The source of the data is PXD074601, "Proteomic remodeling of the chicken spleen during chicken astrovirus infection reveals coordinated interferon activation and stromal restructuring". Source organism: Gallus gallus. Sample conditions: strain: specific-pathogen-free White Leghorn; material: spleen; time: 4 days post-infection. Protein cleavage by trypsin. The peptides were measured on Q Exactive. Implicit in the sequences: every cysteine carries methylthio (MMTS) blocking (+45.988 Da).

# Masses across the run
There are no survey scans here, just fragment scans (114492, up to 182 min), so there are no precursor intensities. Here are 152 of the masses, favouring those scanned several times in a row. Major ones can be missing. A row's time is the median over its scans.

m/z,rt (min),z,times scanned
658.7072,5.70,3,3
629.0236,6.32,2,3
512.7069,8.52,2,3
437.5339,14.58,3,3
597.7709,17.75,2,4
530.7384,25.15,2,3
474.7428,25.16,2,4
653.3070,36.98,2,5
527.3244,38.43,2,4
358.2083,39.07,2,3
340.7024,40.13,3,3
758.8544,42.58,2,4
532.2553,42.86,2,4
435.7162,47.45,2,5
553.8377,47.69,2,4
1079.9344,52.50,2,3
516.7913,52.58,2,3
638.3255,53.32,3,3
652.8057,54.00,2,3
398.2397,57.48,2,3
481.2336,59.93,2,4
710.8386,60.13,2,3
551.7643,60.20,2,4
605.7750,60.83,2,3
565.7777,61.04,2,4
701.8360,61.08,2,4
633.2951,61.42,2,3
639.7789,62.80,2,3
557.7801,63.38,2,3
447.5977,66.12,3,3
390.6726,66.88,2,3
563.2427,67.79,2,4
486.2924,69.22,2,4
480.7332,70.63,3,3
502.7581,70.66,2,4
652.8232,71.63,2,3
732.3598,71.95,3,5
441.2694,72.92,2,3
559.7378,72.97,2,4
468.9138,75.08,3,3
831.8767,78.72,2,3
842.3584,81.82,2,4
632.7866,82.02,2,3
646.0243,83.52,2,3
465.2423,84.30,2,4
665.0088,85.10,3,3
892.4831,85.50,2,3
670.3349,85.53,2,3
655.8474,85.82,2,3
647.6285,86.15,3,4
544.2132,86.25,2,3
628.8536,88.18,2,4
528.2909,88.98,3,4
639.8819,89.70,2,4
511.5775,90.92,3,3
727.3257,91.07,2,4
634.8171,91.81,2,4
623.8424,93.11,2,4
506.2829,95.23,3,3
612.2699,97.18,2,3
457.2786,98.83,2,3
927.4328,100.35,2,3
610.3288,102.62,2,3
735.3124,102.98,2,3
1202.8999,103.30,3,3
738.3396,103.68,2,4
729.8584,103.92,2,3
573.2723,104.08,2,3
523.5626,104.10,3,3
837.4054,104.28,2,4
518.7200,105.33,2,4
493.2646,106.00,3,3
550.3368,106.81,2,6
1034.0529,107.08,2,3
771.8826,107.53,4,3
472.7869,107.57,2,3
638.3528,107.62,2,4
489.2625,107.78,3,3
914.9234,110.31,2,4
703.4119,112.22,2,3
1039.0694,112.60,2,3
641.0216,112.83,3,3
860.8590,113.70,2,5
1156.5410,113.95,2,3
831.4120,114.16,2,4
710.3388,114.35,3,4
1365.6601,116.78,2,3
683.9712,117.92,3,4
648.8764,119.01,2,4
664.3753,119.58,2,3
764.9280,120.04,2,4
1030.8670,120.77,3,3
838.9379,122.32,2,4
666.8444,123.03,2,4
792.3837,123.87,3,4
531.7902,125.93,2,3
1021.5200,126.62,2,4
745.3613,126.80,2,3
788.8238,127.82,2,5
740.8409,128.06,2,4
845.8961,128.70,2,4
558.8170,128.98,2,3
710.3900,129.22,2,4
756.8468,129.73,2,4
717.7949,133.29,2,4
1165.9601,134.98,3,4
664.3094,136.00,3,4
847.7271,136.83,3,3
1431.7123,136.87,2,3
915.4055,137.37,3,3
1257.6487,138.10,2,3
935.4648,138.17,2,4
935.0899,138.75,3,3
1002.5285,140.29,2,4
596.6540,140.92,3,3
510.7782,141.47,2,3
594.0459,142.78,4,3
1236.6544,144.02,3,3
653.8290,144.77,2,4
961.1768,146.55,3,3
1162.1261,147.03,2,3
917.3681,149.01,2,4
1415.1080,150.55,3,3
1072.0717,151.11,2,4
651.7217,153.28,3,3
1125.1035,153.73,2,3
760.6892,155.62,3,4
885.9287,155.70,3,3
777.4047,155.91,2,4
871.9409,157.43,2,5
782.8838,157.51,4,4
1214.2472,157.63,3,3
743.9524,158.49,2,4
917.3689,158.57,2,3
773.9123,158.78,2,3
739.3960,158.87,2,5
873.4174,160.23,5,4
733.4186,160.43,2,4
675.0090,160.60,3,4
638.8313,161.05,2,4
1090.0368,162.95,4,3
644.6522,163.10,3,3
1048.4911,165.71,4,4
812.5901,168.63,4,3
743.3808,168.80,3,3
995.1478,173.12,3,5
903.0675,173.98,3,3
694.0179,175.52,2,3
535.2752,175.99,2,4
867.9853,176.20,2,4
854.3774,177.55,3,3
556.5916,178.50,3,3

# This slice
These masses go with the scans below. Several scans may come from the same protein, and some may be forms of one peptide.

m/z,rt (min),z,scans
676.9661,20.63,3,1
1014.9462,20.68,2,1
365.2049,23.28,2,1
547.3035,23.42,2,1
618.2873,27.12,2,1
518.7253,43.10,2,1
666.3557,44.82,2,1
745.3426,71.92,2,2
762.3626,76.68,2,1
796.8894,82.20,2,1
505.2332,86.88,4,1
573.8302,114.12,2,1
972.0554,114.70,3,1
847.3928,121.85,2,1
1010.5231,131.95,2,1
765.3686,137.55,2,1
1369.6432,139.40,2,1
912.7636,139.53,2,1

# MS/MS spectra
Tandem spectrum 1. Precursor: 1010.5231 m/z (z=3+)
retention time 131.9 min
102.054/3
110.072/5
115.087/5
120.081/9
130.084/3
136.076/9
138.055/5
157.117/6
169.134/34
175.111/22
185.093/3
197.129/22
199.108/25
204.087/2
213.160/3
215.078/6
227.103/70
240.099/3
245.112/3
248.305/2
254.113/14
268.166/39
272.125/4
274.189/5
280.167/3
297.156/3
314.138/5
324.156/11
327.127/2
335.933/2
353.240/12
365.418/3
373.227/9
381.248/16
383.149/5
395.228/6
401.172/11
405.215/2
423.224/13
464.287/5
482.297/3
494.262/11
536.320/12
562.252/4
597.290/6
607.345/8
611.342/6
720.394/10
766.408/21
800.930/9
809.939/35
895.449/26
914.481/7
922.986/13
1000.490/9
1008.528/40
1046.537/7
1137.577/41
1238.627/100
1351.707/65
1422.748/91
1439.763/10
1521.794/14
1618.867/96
Peak labels: nothing assigned
Top candidate: no reliable match

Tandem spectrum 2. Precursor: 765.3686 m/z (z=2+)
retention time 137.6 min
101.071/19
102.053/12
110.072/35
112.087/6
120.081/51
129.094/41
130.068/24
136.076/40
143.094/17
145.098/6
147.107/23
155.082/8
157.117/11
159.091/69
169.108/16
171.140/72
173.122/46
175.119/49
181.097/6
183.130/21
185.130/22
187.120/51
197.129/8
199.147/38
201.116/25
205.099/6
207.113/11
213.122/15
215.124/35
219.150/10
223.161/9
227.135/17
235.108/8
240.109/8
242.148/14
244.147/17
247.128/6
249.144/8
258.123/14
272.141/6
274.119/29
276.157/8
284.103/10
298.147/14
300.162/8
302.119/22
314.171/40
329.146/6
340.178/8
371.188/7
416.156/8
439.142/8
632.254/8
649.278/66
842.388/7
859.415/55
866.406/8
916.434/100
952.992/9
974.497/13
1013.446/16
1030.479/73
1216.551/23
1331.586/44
Peak labels: [(175.12, "y1 +R"), (439.14, "y3 +CD"), (649.28, "y5 +PL"), (859.42, "y7 +PL"), (916.43, "y8 +G"), (1030.48, "y9 +N"), (1216.55, "y10 +W"), (1331.59, "y11 +D"), (199.15, "b2 +VV"), (314.17, "b3 +D"), (632.25, "y5-NH3"), (842.39, "y7-NH3"), (1013.45, "y9-NH3"), (155.08, "internal GP"), (416.16, "internal DWN"), (112.09, "R-NH3 immonium"), (159.09, "W immonium")]
Top candidate: VVDWNGPLPLCDR - 99%
Source protein: Complement regulatory membrane protein (Cremp, Q9DEG0)

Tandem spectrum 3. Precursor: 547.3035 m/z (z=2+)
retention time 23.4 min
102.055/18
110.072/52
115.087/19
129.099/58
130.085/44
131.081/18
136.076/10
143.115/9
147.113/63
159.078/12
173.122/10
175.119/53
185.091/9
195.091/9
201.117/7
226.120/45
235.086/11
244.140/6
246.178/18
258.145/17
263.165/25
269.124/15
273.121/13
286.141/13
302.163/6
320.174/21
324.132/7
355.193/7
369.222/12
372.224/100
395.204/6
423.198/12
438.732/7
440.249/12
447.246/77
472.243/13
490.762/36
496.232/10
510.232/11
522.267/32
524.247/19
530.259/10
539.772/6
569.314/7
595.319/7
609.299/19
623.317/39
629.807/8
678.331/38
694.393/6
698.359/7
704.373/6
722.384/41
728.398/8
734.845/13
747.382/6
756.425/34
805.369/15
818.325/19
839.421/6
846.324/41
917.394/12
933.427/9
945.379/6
Peak labels: [(147.11, "y1 +K"), (372.22, "y3 +PQ"), (756.43, "y7"), (447.25, "y8 2+ +H"), (490.76, "y9 2+ +S"), (395.20, "b4"), (524.25, "b5 +E"), (623.32, "b6 +V"), (722.38, "b7 +V"), (130.09, "y1-NH3"), (258.15, "y2-NH3"), (438.73, "y8-NH3 2+"), (320.17, "b3-H2O"), (704.37, "b7-H2O"), (595.32, "a6"), (694.39, "a7"), (226.12, "internal PQ"), (286.14, "internal GEV"), (324.13, "internal HGE"), (423.20, "internal HGEV"), (102.06, "E immonium"), (110.07, "H immonium")]
Top candidate: ISHGEVVPQK - 99%
Source protein: Complement regulatory membrane protein (Cremp, Q9DEG0)

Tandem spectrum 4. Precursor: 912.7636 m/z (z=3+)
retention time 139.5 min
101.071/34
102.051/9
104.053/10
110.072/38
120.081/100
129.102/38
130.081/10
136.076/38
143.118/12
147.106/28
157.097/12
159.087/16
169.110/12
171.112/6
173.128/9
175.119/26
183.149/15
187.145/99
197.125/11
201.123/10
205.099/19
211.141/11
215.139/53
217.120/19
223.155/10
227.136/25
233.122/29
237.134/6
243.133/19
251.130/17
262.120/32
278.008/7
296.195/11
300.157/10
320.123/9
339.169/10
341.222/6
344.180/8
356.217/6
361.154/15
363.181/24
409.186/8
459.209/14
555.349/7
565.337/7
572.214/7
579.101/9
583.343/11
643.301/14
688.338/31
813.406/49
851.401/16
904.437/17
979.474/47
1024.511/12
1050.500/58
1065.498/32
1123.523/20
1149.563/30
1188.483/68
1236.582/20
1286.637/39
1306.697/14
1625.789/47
Peak labels: [(175.12, "y1 +R"), (363.18, "y3 +MG"), (688.34, "y6 +PLD"), (851.40, "y7 +Y"), (979.47, "y8 +Q"), (1050.50, "y9 +A"), (1149.56, "y10 +V"), (1286.64, "y11 +H"), (1625.79, "y14 +PEI"), (813.41, "y14 2+"), (1065.50, "y20 2+"), (215.14, "b2 +TL"), (344.18, "b3 +E"), (459.21, "b4 +D"), (197.13, "b2-H2O"), (187.15, "a2"), (143.12, "internal VA-CO"), (171.11, "internal VA"), (237.13, "internal HV"), (243.13, "internal LE"), (320.12, "internal DFG"), (101.07, "Q immonium"), (104.05, "M immonium"), (110.07, "H immonium"), (120.08, "F immonium"), (136.08, "Y immonium")]
Top candidate: TLEDFGDGGAFPEIHVAQYPLDMGR picked at isotope +1 - 99%
Source protein: SNW domain-containing protein 1 (SNW1, A0A8V0XNZ1)

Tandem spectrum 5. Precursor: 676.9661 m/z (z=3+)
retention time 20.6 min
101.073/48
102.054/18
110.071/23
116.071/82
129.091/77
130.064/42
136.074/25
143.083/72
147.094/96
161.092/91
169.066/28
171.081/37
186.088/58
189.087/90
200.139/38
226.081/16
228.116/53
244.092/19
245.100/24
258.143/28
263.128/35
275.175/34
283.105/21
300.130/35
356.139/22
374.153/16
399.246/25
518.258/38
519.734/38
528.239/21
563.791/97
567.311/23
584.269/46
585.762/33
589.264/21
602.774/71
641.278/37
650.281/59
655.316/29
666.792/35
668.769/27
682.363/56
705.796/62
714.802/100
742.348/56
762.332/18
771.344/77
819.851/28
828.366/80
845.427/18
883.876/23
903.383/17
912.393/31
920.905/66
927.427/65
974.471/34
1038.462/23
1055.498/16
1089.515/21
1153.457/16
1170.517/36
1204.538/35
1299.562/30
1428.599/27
Peak labels: [(275.18, "y2 +QK"), (518.26, "y4 +NE"), (655.32, "y5 +H"), (742.35, "y6 +S"), (927.43, "y8 +GQ"), (1170.52, "y10 +DQ"), (585.76, "y10 2+"), (1299.56, "y11 +E"), (650.28, "y11 2+"), (1428.60, "y12 +E"), (714.80, "y12 2+"), (771.34, "y13 2+ +L"), (828.37, "y14 2+ +N"), (920.91, "y16 2+ +GQ"), (189.09, "b2 +ST"), (258.14, "y2-NH3"), (1038.46, "y9-NH3"), (519.73, "y9-NH3 2+"), (641.28, "y11-H2O 2+"), (705.80, "y12-H2O 2+"), (819.85, "y14-NH3 2+"), (883.88, "y15-NH3 2+"), (912.39, "y16-NH3 2+"), (584.27, "b6-NH3"), (161.09, "a2"), (186.09, "internal GQ"), (244.09, "internal DQ"), (300.13, "internal GQN"), (102.05, "E immonium"), (110.07, "H immonium")]
Top candidate: STGQNLEEDQGQSHNEQK - 99%
Source protein: GrpE protein homolog (GRPEL1, Q5ZHV6)

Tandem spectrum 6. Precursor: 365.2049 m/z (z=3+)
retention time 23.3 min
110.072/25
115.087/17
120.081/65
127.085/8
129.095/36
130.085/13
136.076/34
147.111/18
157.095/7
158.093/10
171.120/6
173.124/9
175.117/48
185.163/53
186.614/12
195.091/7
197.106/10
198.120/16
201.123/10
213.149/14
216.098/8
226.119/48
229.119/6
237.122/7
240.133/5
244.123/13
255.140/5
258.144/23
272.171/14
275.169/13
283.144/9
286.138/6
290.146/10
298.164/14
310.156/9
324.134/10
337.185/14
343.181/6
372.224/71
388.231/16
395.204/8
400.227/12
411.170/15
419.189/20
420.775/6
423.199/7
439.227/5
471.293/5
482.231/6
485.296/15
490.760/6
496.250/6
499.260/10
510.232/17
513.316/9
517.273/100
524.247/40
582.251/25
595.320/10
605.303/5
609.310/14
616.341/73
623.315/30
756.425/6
The same neutral mass as scan 3, at another charge and at about the same time. Shared peaks include that scan's b4, b5, b6, y1, y3, y7 and y9 2+.
Peak labels: [(147.11, "y1 +K"), (275.17, "y2 +Q"), (372.22, "y3 +P"), (186.61, "y3 2+"), (471.29, "y4 +V"), (756.43, "y7 +GEV"), (490.76, "y9 2+ +SH"), (201.12, "b2 +IS"), (395.20, "b4 +HG"), (524.25, "b5 +E"), (623.32, "b6 +V"), (130.09, "y1-NH3"), (258.14, "y2-NH3"), (605.30, "b6-H2O"), (496.25, "a5"), (595.32, "a6"), (286.14, "internal GEV"), (423.20, "internal HGEV"), (110.07, "H immonium")]
Top candidate: ISHGEVVPQK - 99%
Source protein: Complement regulatory membrane protein (Cremp, Q9DEG0)

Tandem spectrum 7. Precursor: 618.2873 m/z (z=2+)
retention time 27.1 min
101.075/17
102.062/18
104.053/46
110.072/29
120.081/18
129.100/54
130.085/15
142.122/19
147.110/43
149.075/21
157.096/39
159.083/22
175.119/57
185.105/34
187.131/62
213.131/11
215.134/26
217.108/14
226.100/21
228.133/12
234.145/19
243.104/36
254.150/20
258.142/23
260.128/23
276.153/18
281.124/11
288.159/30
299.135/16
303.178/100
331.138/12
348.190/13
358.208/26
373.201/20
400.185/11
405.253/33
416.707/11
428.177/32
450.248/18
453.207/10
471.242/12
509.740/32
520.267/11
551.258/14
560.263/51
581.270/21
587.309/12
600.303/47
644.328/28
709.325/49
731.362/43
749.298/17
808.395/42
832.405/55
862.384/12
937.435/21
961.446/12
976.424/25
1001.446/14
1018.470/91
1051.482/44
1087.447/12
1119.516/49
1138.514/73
Peak labels: [(175.12, "y1 +R"), (303.18, "y2 +Q"), (581.27, "y4 +YD"), (709.33, "y5 +Q"), (808.40, "y6 +V"), (937.44, "y7 +E"), (1051.48, "y8 +N"), (1138.51, "y9 +S"), (299.14, "b3 +PSN"), (428.18, "b4 +E"), (281.12, "b3-H2O"), (157.10, "a2"), (400.19, "a4")]
Top candidate: PSNEVQYDQR - 99%
Source protein: SNW domain-containing protein 1 (SNW1, A0A8V0XNZ1)

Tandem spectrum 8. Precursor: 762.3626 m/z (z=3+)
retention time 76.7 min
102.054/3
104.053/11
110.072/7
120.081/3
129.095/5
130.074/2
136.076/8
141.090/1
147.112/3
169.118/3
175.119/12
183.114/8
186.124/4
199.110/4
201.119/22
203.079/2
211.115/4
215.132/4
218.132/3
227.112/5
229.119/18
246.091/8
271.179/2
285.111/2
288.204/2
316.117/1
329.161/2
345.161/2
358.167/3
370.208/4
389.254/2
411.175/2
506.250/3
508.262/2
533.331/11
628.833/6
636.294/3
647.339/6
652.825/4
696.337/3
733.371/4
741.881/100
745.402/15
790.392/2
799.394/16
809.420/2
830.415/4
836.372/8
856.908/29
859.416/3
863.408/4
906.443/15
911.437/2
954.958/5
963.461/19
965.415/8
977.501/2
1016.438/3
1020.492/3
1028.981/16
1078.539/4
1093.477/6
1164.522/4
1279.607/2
Peak labels: [(175.12, "y1 +R"), (288.20, "y2 +I"), (389.25, "y3 +T"), (647.34, "y5 +EE"), (859.42, "y7 +PD"), (508.26, "y8 2+ +R"), (628.83, "y10 2+ +LQ"), (741.88, "y12 2+ +PE"), (799.39, "y13 2+ +D"), (856.91, "y14 2+ +D"), (906.44, "y15 2+ +V"), (963.46, "y16 2+ +N"), (1028.98, "y17 2+ +M"), (229.12, "b2 +EV"), (271.18, "y2-NH3"), (186.12, "y3-H2O 2+"), (733.37, "y12-NH3 2+"), (790.39, "y13-H2O 2+"), (954.96, "y16-NH3 2+"), (102.05, "a1"), (246.09, "internal MN"), (345.16, "internal VMN"), (104.05, "M immonium")]
Top candidate: EVMNVDDPELQRPDEETIR - 99%
Source protein: SNW domain-containing protein 1 (SNW1, A0A8V0XNZ1)

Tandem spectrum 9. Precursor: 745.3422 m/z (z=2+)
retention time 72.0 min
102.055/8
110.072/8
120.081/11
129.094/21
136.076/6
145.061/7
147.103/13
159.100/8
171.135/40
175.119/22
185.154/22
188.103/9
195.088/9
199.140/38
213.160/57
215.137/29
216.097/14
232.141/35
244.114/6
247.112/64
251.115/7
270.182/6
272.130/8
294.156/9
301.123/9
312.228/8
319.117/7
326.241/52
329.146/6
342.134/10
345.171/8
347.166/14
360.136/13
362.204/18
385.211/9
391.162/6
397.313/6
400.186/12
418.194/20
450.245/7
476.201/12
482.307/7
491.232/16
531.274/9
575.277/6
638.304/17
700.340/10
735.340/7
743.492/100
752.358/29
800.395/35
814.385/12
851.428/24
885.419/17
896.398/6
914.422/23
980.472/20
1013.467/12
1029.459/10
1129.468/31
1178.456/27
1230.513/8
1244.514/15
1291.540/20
Peak labels: [(175.12, "y1 +R"), (232.14, "y2 +G"), (347.17, "y3 +N[Deamidated]"), (575.28, "y5 +VE"), (800.40, "y7 +PQ"), (914.42, "y8 +N"), (1029.46, "y9 +D"), (1178.46, "y10 +C"), (1291.54, "y11 +I"), (312.23, "b3 +VVI"), (102.06, "E immonium")]
Top candidate: VVICDNPQVEN[Deamidated]GR - 99%
Source protein: Complement regulatory membrane protein (Cremp, Q9DEG0)

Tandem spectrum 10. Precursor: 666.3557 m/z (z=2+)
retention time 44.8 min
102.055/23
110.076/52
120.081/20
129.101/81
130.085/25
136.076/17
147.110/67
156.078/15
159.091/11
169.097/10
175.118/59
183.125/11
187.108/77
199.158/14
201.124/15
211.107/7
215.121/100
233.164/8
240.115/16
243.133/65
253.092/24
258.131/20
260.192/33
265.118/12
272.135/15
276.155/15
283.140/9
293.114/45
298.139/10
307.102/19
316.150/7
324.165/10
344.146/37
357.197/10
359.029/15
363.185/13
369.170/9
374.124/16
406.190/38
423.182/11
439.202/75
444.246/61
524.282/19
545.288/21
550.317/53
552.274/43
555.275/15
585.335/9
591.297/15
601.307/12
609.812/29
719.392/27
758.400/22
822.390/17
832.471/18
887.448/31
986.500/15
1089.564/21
Peak labels: [(147.11, "y1 +K"), (363.19, "y3 +TD"), (591.30, "y5 +EV"), (719.39, "y6 +K"), (832.47, "y7 +L"), (1089.56, "y9 +EQ"), (545.29, "y9 2+"), (609.81, "y10 2+ +E"), (243.13, "b2 +LE"), (129.10, "y1-H2O"), (130.09, "y1-NH3"), (444.25, "y4-H2O"), (601.31, "y10-NH3 2+"), (298.14, "internal VTD-H2O"), (316.15, "internal VTD"), (102.06, "E immonium")]
Top candidate: LEEQLKEVTDK - 99%
Source protein: GrpE protein homolog (GRPEL1, Q5ZHV6)

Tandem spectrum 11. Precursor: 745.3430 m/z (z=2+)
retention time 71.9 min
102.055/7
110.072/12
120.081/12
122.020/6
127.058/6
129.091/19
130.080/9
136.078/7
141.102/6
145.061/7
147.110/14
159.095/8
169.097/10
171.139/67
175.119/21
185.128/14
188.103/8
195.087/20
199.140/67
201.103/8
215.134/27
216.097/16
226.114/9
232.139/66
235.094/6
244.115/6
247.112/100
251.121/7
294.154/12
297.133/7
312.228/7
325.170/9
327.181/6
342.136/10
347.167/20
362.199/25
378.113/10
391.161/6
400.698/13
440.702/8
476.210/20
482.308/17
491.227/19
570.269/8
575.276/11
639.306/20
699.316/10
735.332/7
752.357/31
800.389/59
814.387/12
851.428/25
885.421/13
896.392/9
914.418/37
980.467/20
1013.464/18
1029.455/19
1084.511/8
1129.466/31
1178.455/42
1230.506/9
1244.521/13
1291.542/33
Same precursor as scan 9 and at about the same time. The peaks in common include scan 9's y1, y2, y3, y5, y7, y9, y10 and y11.
Peak labels: [(175.12, "y1 +R"), (232.14, "y2 +G"), (347.17, "y3 +N[Deamidated]"), (476.21, "y4 +E"), (575.28, "y5 +V"), (800.39, "y7 +PQ"), (400.70, "y7 2+"), (1029.46, "y9 +DN"), (1178.46, "y10 +C"), (1291.54, "y11 +I"), (312.23, "b3 +VVI"), (378.11, "internal ICD"), (102.06, "E immonium")]
Top candidate: VVICDNPQVEN[Deamidated]GR - 99%
Source protein: Complement regulatory membrane protein (Cremp, Q9DEG0)

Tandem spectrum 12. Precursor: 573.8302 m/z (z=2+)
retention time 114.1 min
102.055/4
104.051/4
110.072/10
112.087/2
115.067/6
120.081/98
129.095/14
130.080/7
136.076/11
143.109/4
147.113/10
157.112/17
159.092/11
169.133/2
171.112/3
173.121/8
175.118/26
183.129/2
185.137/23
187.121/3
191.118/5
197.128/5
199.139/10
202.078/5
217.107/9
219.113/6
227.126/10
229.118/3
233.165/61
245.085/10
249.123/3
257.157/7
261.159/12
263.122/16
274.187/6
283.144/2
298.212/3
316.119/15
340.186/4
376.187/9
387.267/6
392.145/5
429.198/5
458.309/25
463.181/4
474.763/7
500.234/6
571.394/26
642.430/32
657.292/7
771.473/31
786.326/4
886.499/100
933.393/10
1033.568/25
Peak labels: [(175.12, "y1 +R"), (274.19, "y2 +V"), (387.27, "y3 +I"), (458.31, "y4 +A"), (571.39, "y5 +I"), (642.43, "y6 +A"), (771.47, "y7 +E"), (886.50, "y8 +D"), (1033.57, "y9 +F"), (261.16, "b2 +LF"), (376.19, "b3 +D"), (233.17, "a2"), (298.21, "internal IAI"), (392.15, "internal FDE"), (429.20, "internal DEAI"), (463.18, "internal FDEA"), (102.06, "E immonium"), (112.09, "R-NH3 immonium"), (120.08, "F immonium")]
Top candidate: LFDEAIAIVR - 99%
Source protein: C19orf12 homolog (C19orf12, F1NQ90)

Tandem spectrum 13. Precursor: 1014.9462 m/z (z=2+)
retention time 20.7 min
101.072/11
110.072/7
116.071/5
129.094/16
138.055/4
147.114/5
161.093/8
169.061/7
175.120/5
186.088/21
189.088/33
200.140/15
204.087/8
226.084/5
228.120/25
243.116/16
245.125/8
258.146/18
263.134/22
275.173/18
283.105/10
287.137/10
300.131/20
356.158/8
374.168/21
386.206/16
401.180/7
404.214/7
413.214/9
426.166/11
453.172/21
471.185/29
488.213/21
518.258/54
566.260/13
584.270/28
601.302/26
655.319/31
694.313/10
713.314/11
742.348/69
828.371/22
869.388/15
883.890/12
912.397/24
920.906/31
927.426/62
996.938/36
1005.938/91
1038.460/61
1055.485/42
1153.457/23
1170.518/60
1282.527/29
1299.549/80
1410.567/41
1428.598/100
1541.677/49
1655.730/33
Same neutral mass as scan 5, in a different charge state and at about the same time. The peaks in common include that scan's y5, y6, y8, y10, y11, y12, y14 2+ and y16 2+.
Peak labels: [(147.11, "y1 +K"), (275.17, "y2 +Q"), (404.21, "y3 +E"), (518.26, "y4 +N"), (655.32, "y5 +H"), (742.35, "y6 +S"), (927.43, "y8 +GQ"), (1055.49, "y9 +Q"), (1170.52, "y10 +D"), (1299.55, "y11 +E"), (1428.60, "y12 +E"), (1541.68, "y13 +L"), (1655.73, "y14 +N"), (828.37, "y14 2+"), (920.91, "y16 2+ +GQ"), (189.09, "b2 +ST"), (374.17, "b4 +GQ"), (488.21, "b5 +N"), (601.30, "b6 +L"), (258.15, "y2-NH3"), (386.21, "y3-H2O"), (1038.46, "y9-NH3"), (1282.53, "y11-NH3"), (1410.57, "y12-H2O"), (883.89, "y15-NH3 2+"), (912.40, "y16-NH3 2+"), (356.16, "b4-H2O"), (471.19, "b5-NH3"), (584.27, "b6-NH3"), (713.31, "b7-NH3"), (161.09, "a2"), (1005.94, "parent-H2O 2+"), (186.09, "internal GQ"), (287.14, "internal TGQ"), (300.13, "internal GQN"), (401.18, "internal TGQN"), (413.21, "internal GQNL"), (101.07, "Q immonium"), (110.07, "H immonium")]
Top candidate: STGQNLEEDQGQSHNEQK - 99%
Source protein: GrpE protein homolog (GRPEL1, Q5ZHV6)

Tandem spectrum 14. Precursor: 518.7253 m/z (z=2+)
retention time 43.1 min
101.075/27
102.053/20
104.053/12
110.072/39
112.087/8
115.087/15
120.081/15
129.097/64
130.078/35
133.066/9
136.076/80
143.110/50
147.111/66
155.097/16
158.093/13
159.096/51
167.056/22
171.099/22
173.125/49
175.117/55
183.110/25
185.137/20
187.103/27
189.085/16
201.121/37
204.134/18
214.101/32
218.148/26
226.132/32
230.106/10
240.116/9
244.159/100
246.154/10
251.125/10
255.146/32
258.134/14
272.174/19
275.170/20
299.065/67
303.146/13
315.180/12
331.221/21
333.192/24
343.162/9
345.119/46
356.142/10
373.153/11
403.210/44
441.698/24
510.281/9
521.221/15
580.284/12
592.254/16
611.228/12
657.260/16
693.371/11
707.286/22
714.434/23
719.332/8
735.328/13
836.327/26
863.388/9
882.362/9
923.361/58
Peak labels: [(147.11, "y1 +K"), (521.22, "y5"), (592.25, "y6 +A"), (707.29, "y7 +D"), (836.33, "y8 +E"), (923.36, "y9 +S"), (201.12, "b2 +IS"), (183.11, "b2-H2O"), (173.13, "a2"), (102.05, "E immonium")]
Top candidate: ISEDACGAPK - 99%
Source protein: Complement regulatory membrane protein (Cremp, Q9DEG0)

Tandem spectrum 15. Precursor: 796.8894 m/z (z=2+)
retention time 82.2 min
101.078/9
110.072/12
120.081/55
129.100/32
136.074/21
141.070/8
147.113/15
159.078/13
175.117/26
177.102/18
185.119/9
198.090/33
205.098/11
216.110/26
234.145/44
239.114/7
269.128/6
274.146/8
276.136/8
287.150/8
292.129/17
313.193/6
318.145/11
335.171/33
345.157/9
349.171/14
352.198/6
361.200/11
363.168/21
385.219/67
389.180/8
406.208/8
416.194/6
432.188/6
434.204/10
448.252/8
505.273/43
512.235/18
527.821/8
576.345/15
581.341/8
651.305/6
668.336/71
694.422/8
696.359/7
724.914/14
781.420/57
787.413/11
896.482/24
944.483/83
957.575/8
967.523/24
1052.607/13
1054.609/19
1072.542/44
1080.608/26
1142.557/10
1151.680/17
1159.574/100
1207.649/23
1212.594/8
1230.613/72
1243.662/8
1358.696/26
Peak labels: [(175.12, "y1 +R"), (448.25, "y4 +SSV"), (505.27, "y5 +G"), (668.34, "y6 +Y"), (781.42, "y7 +I"), (944.48, "y8 +Y"), (1072.54, "y9 +Q"), (1159.57, "y10 +S"), (1230.61, "y11 +A"), (159.08, "b2 +AS"), (363.17, "b4 +GF"), (434.20, "b5 +A"), (651.31, "y6-NH3"), (1142.56, "y10-NH3"), (1212.59, "y11-H2O"), (198.09, "b3-H2O"), (345.16, "b4-H2O"), (416.19, "b5-H2O"), (335.17, "a4"), (406.21, "a5"), (177.10, "internal GF-CO"), (205.10, "internal GF"), (276.14, "internal GFA"), (292.13, "internal QY"), (120.08, "F immonium"), (136.07, "Y immonium")]
Top candidate: ASGFASQYIYGSSVR - 99%
Source protein: Complement regulatory membrane protein (Cremp, Q9DEG0)
Probable co-eluting peptide: RLDPVISDAIYDSK, 2+, precursor 796.42. Ions: y1 147.11, y2 234.15, y3 349.17, b3 385.22, y4 512.24, b5 581.34, b6 694.42, y6 696.36, b8 896.48, b9 967.52, b10 1080.61, b11 1243.66, b12 1358.70

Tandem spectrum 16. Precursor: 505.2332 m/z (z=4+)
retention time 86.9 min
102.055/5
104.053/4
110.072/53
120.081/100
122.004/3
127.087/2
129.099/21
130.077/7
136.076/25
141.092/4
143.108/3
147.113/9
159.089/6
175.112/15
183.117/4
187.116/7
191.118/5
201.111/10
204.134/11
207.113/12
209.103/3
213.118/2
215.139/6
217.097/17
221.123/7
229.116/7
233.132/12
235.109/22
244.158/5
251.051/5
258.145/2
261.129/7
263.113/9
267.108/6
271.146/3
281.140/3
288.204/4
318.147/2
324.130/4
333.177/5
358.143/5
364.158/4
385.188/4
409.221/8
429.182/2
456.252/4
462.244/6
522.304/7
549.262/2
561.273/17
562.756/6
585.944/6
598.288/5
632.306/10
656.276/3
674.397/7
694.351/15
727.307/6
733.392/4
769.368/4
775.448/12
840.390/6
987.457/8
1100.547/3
Peak labels: [(147.11, "y1 +K"), (204.13, "y2 +G"), (333.18, "y3 +E"), (561.27, "y5 +PM"), (281.14, "y5 2+"), (632.31, "y6 +A"), (769.37, "y7 +H"), (385.19, "y7 2+"), (1100.55, "y10 +ALF"), (585.94, "y15 3+"), (235.11, "a2"), (209.10, "internal HA"), (267.11, "internal EH"), (358.14, "internal PME"), (429.18, "internal APME"), (727.31, "internal PYEHEA"), (102.06, "E immonium"), (104.05, "M immonium"), (110.07, "H immonium"), (120.08, "F immonium"), (136.08, "Y immonium")]
Top candidate: FDPYEHEALFHAPMEGK - 99%
Source protein: GrpE protein homolog (GRPEL1, Q5ZHV6)

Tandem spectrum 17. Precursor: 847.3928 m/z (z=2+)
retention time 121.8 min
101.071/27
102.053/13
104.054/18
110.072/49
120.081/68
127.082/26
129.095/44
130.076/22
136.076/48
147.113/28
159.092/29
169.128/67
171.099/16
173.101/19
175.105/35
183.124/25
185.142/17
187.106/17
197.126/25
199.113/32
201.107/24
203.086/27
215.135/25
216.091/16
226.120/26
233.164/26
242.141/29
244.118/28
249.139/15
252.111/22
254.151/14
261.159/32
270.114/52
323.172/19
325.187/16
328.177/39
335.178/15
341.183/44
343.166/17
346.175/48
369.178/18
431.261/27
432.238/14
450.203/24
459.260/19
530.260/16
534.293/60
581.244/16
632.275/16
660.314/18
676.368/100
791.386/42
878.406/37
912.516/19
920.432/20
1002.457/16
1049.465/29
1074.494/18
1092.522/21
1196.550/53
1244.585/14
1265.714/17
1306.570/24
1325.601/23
Peak labels: [(147.11, "y1 +K"), (432.24, "y4 +GLD"), (676.37, "y6 +PF"), (791.39, "y7 +D"), (920.43, "y8 +E"), (1049.47, "y9 +E"), (1196.55, "y10 +F"), (369.18, "b4"), (1306.57, "y11-H2O"), (341.18, "a4"), (254.15, "internal GPV"), (325.19, "internal PVQ"), (530.26, "internal PFGLD"), (101.07, "Q immonium"), (120.08, "F immonium")]
Top candidate: DGPVQFEEDPFGLDK picked at isotope +1 - 99%
Source protein: SNW domain-containing protein 1 (SNW1, A0A8V0XNZ1)

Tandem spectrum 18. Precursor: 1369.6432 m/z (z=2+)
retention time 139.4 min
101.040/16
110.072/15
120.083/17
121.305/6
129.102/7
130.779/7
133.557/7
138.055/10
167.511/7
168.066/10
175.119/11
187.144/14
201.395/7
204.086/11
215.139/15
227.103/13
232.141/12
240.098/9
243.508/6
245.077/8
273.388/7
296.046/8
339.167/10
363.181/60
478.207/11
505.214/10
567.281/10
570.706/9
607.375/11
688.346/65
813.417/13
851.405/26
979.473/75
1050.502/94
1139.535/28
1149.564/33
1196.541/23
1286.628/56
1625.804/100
Peak labels: [(175.12, "y1 +R"), (232.14, "y2 +G"), (363.18, "y3 +M"), (478.21, "y4 +D"), (688.35, "y6 +PL"), (851.41, "y7 +Y"), (979.47, "y8 +Q"), (1050.50, "y9 +A"), (1149.56, "y10 +V"), (1286.63, "y11 +H"), (1625.80, "y14 +PEI"), (813.42, "y14 2+"), (1196.54, "y22 2+"), (215.14, "b2 +TL"), (187.14, "a2"), (227.10, "internal PE"), (245.08, "internal ED"), (110.07, "H immonium"), (120.08, "F immonium")]
Top candidate: TLEDFGDGGAFPEIHVAQYPLDMGR picked at isotope +3 - 99%
Source protein: SNW domain-containing protein 1 (SNW1, A0A8V0XNZ1)

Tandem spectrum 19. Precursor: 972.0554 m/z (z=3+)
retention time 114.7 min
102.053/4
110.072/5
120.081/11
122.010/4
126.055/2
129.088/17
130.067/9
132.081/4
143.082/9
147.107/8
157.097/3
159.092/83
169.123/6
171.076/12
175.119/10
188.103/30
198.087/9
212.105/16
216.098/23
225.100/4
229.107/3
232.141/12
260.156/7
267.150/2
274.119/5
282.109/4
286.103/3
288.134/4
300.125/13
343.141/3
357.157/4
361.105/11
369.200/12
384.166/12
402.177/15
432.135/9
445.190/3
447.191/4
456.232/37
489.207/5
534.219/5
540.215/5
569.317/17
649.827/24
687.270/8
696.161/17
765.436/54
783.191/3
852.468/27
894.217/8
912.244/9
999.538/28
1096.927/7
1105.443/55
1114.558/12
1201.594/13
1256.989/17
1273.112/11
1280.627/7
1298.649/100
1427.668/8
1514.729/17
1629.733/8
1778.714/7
Peak labels: [(175.12, "y1 +R"), (232.14, "y2 +G"), (369.20, "y3 +H"), (456.23, "y4 +S"), (569.32, "y5 +I"), (765.44, "y7 +PV"), (852.47, "y8 +S"), (999.54, "y9 +F"), (1114.56, "y10 +D"), (1201.59, "y11 +S"), (1298.65, "y12 +P"), (649.83, "y12 2+"), (1514.73, "y14 +SE"), (1105.44, "y20 2+"), (1256.99, "y23 2+ +SSE"), (216.10, "b2 +NT"), (402.18, "b3 +W"), (489.21, "b4 +S"), (1280.63, "y12-H2O"), (1096.93, "y20-NH3 2+"), (198.09, "b2-H2O"), (384.17, "b3-H2O"), (687.27, "b6-H2O"), (188.10, "a2"), (225.10, "internal SH"), (274.12, "internal WS"), (288.13, "internal TW"), (432.14, "internal PNCA"), (447.19, "internal PSDF"), (534.22, "internal PSDFS"), (696.16, "internal PNCACD"), (102.05, "E immonium"), (110.07, "H immonium"), (120.08, "F immonium"), (159.09, "W immonium")]
Top candidate: NTWSSEPNCACDSEPSDFSPVISHGR - 99%
Source protein: Complement regulatory membrane protein (Cremp, Q9DEG0)

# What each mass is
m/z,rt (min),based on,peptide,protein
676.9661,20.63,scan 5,STGQNLEEDQGQSHNEQK,GRPEL1
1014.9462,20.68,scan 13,STGQNLEEDQGQSHNEQK,GRPEL1
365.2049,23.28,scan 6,ISHGEVVPQK,Cremp
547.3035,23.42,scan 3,ISHGEVVPQK,Cremp
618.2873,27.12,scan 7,PSNEVQYDQR,SNW1
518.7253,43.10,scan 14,ISEDACGAPK,Cremp
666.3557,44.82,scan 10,LEEQLKEVTDK,GRPEL1
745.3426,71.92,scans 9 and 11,VVICDNPQVEN[Deamidated]GR,Cremp
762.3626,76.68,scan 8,EVMNVDDPELQRPDEETIR,SNW1
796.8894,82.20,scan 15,ASGFASQYIYGSSVR,Cremp
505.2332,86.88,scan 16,FDPYEHEALFHAPMEGK,GRPEL1
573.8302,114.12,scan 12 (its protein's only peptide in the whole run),LFDEAIAIVR,C19orf12 (rests on one peptide)
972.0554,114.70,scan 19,NTWSSEPNCACDSEPSDFSPVISHGR,Cremp
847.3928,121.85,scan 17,DGPVQFEEDPFGLDK picked at isotope +1,SNW1
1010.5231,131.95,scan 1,not assigned,-
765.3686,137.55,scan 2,VVDWNGPLPLCDR,Cremp
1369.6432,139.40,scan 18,TLEDFGDGGAFPEIHVAQYPLDMGR picked at isotope +3,SNW1
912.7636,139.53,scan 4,TLEDFGDGGAFPEIHVAQYPLDMGR picked at isotope +1,SNW1

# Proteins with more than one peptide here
- Scans 2, 3, 6, 9, 11, 14, 15 and 19: 6 peptides of Complement regulatory membrane protein (Cremp, Q9DEG0). These scans cover residues 135-147, 216-228, 230-244, 277-296 and 330-355 of its 451 residues.
- Scans 4, 7, 8, 17 and 18: 4 peptides of SNW domain-containing protein 1 (SNW1, A0A8V0XNZ1). These scans cover residues 54-78, 123-141, 401-410 and 491-505 of its 556 residues.
- Scans 5, 10, 13 and 16: 3 peptides of GrpE protein homolog (GRPEL1, Q5ZHV6). These scans cover residues 38-55, 72-82 and 175-191 of its 222 residues.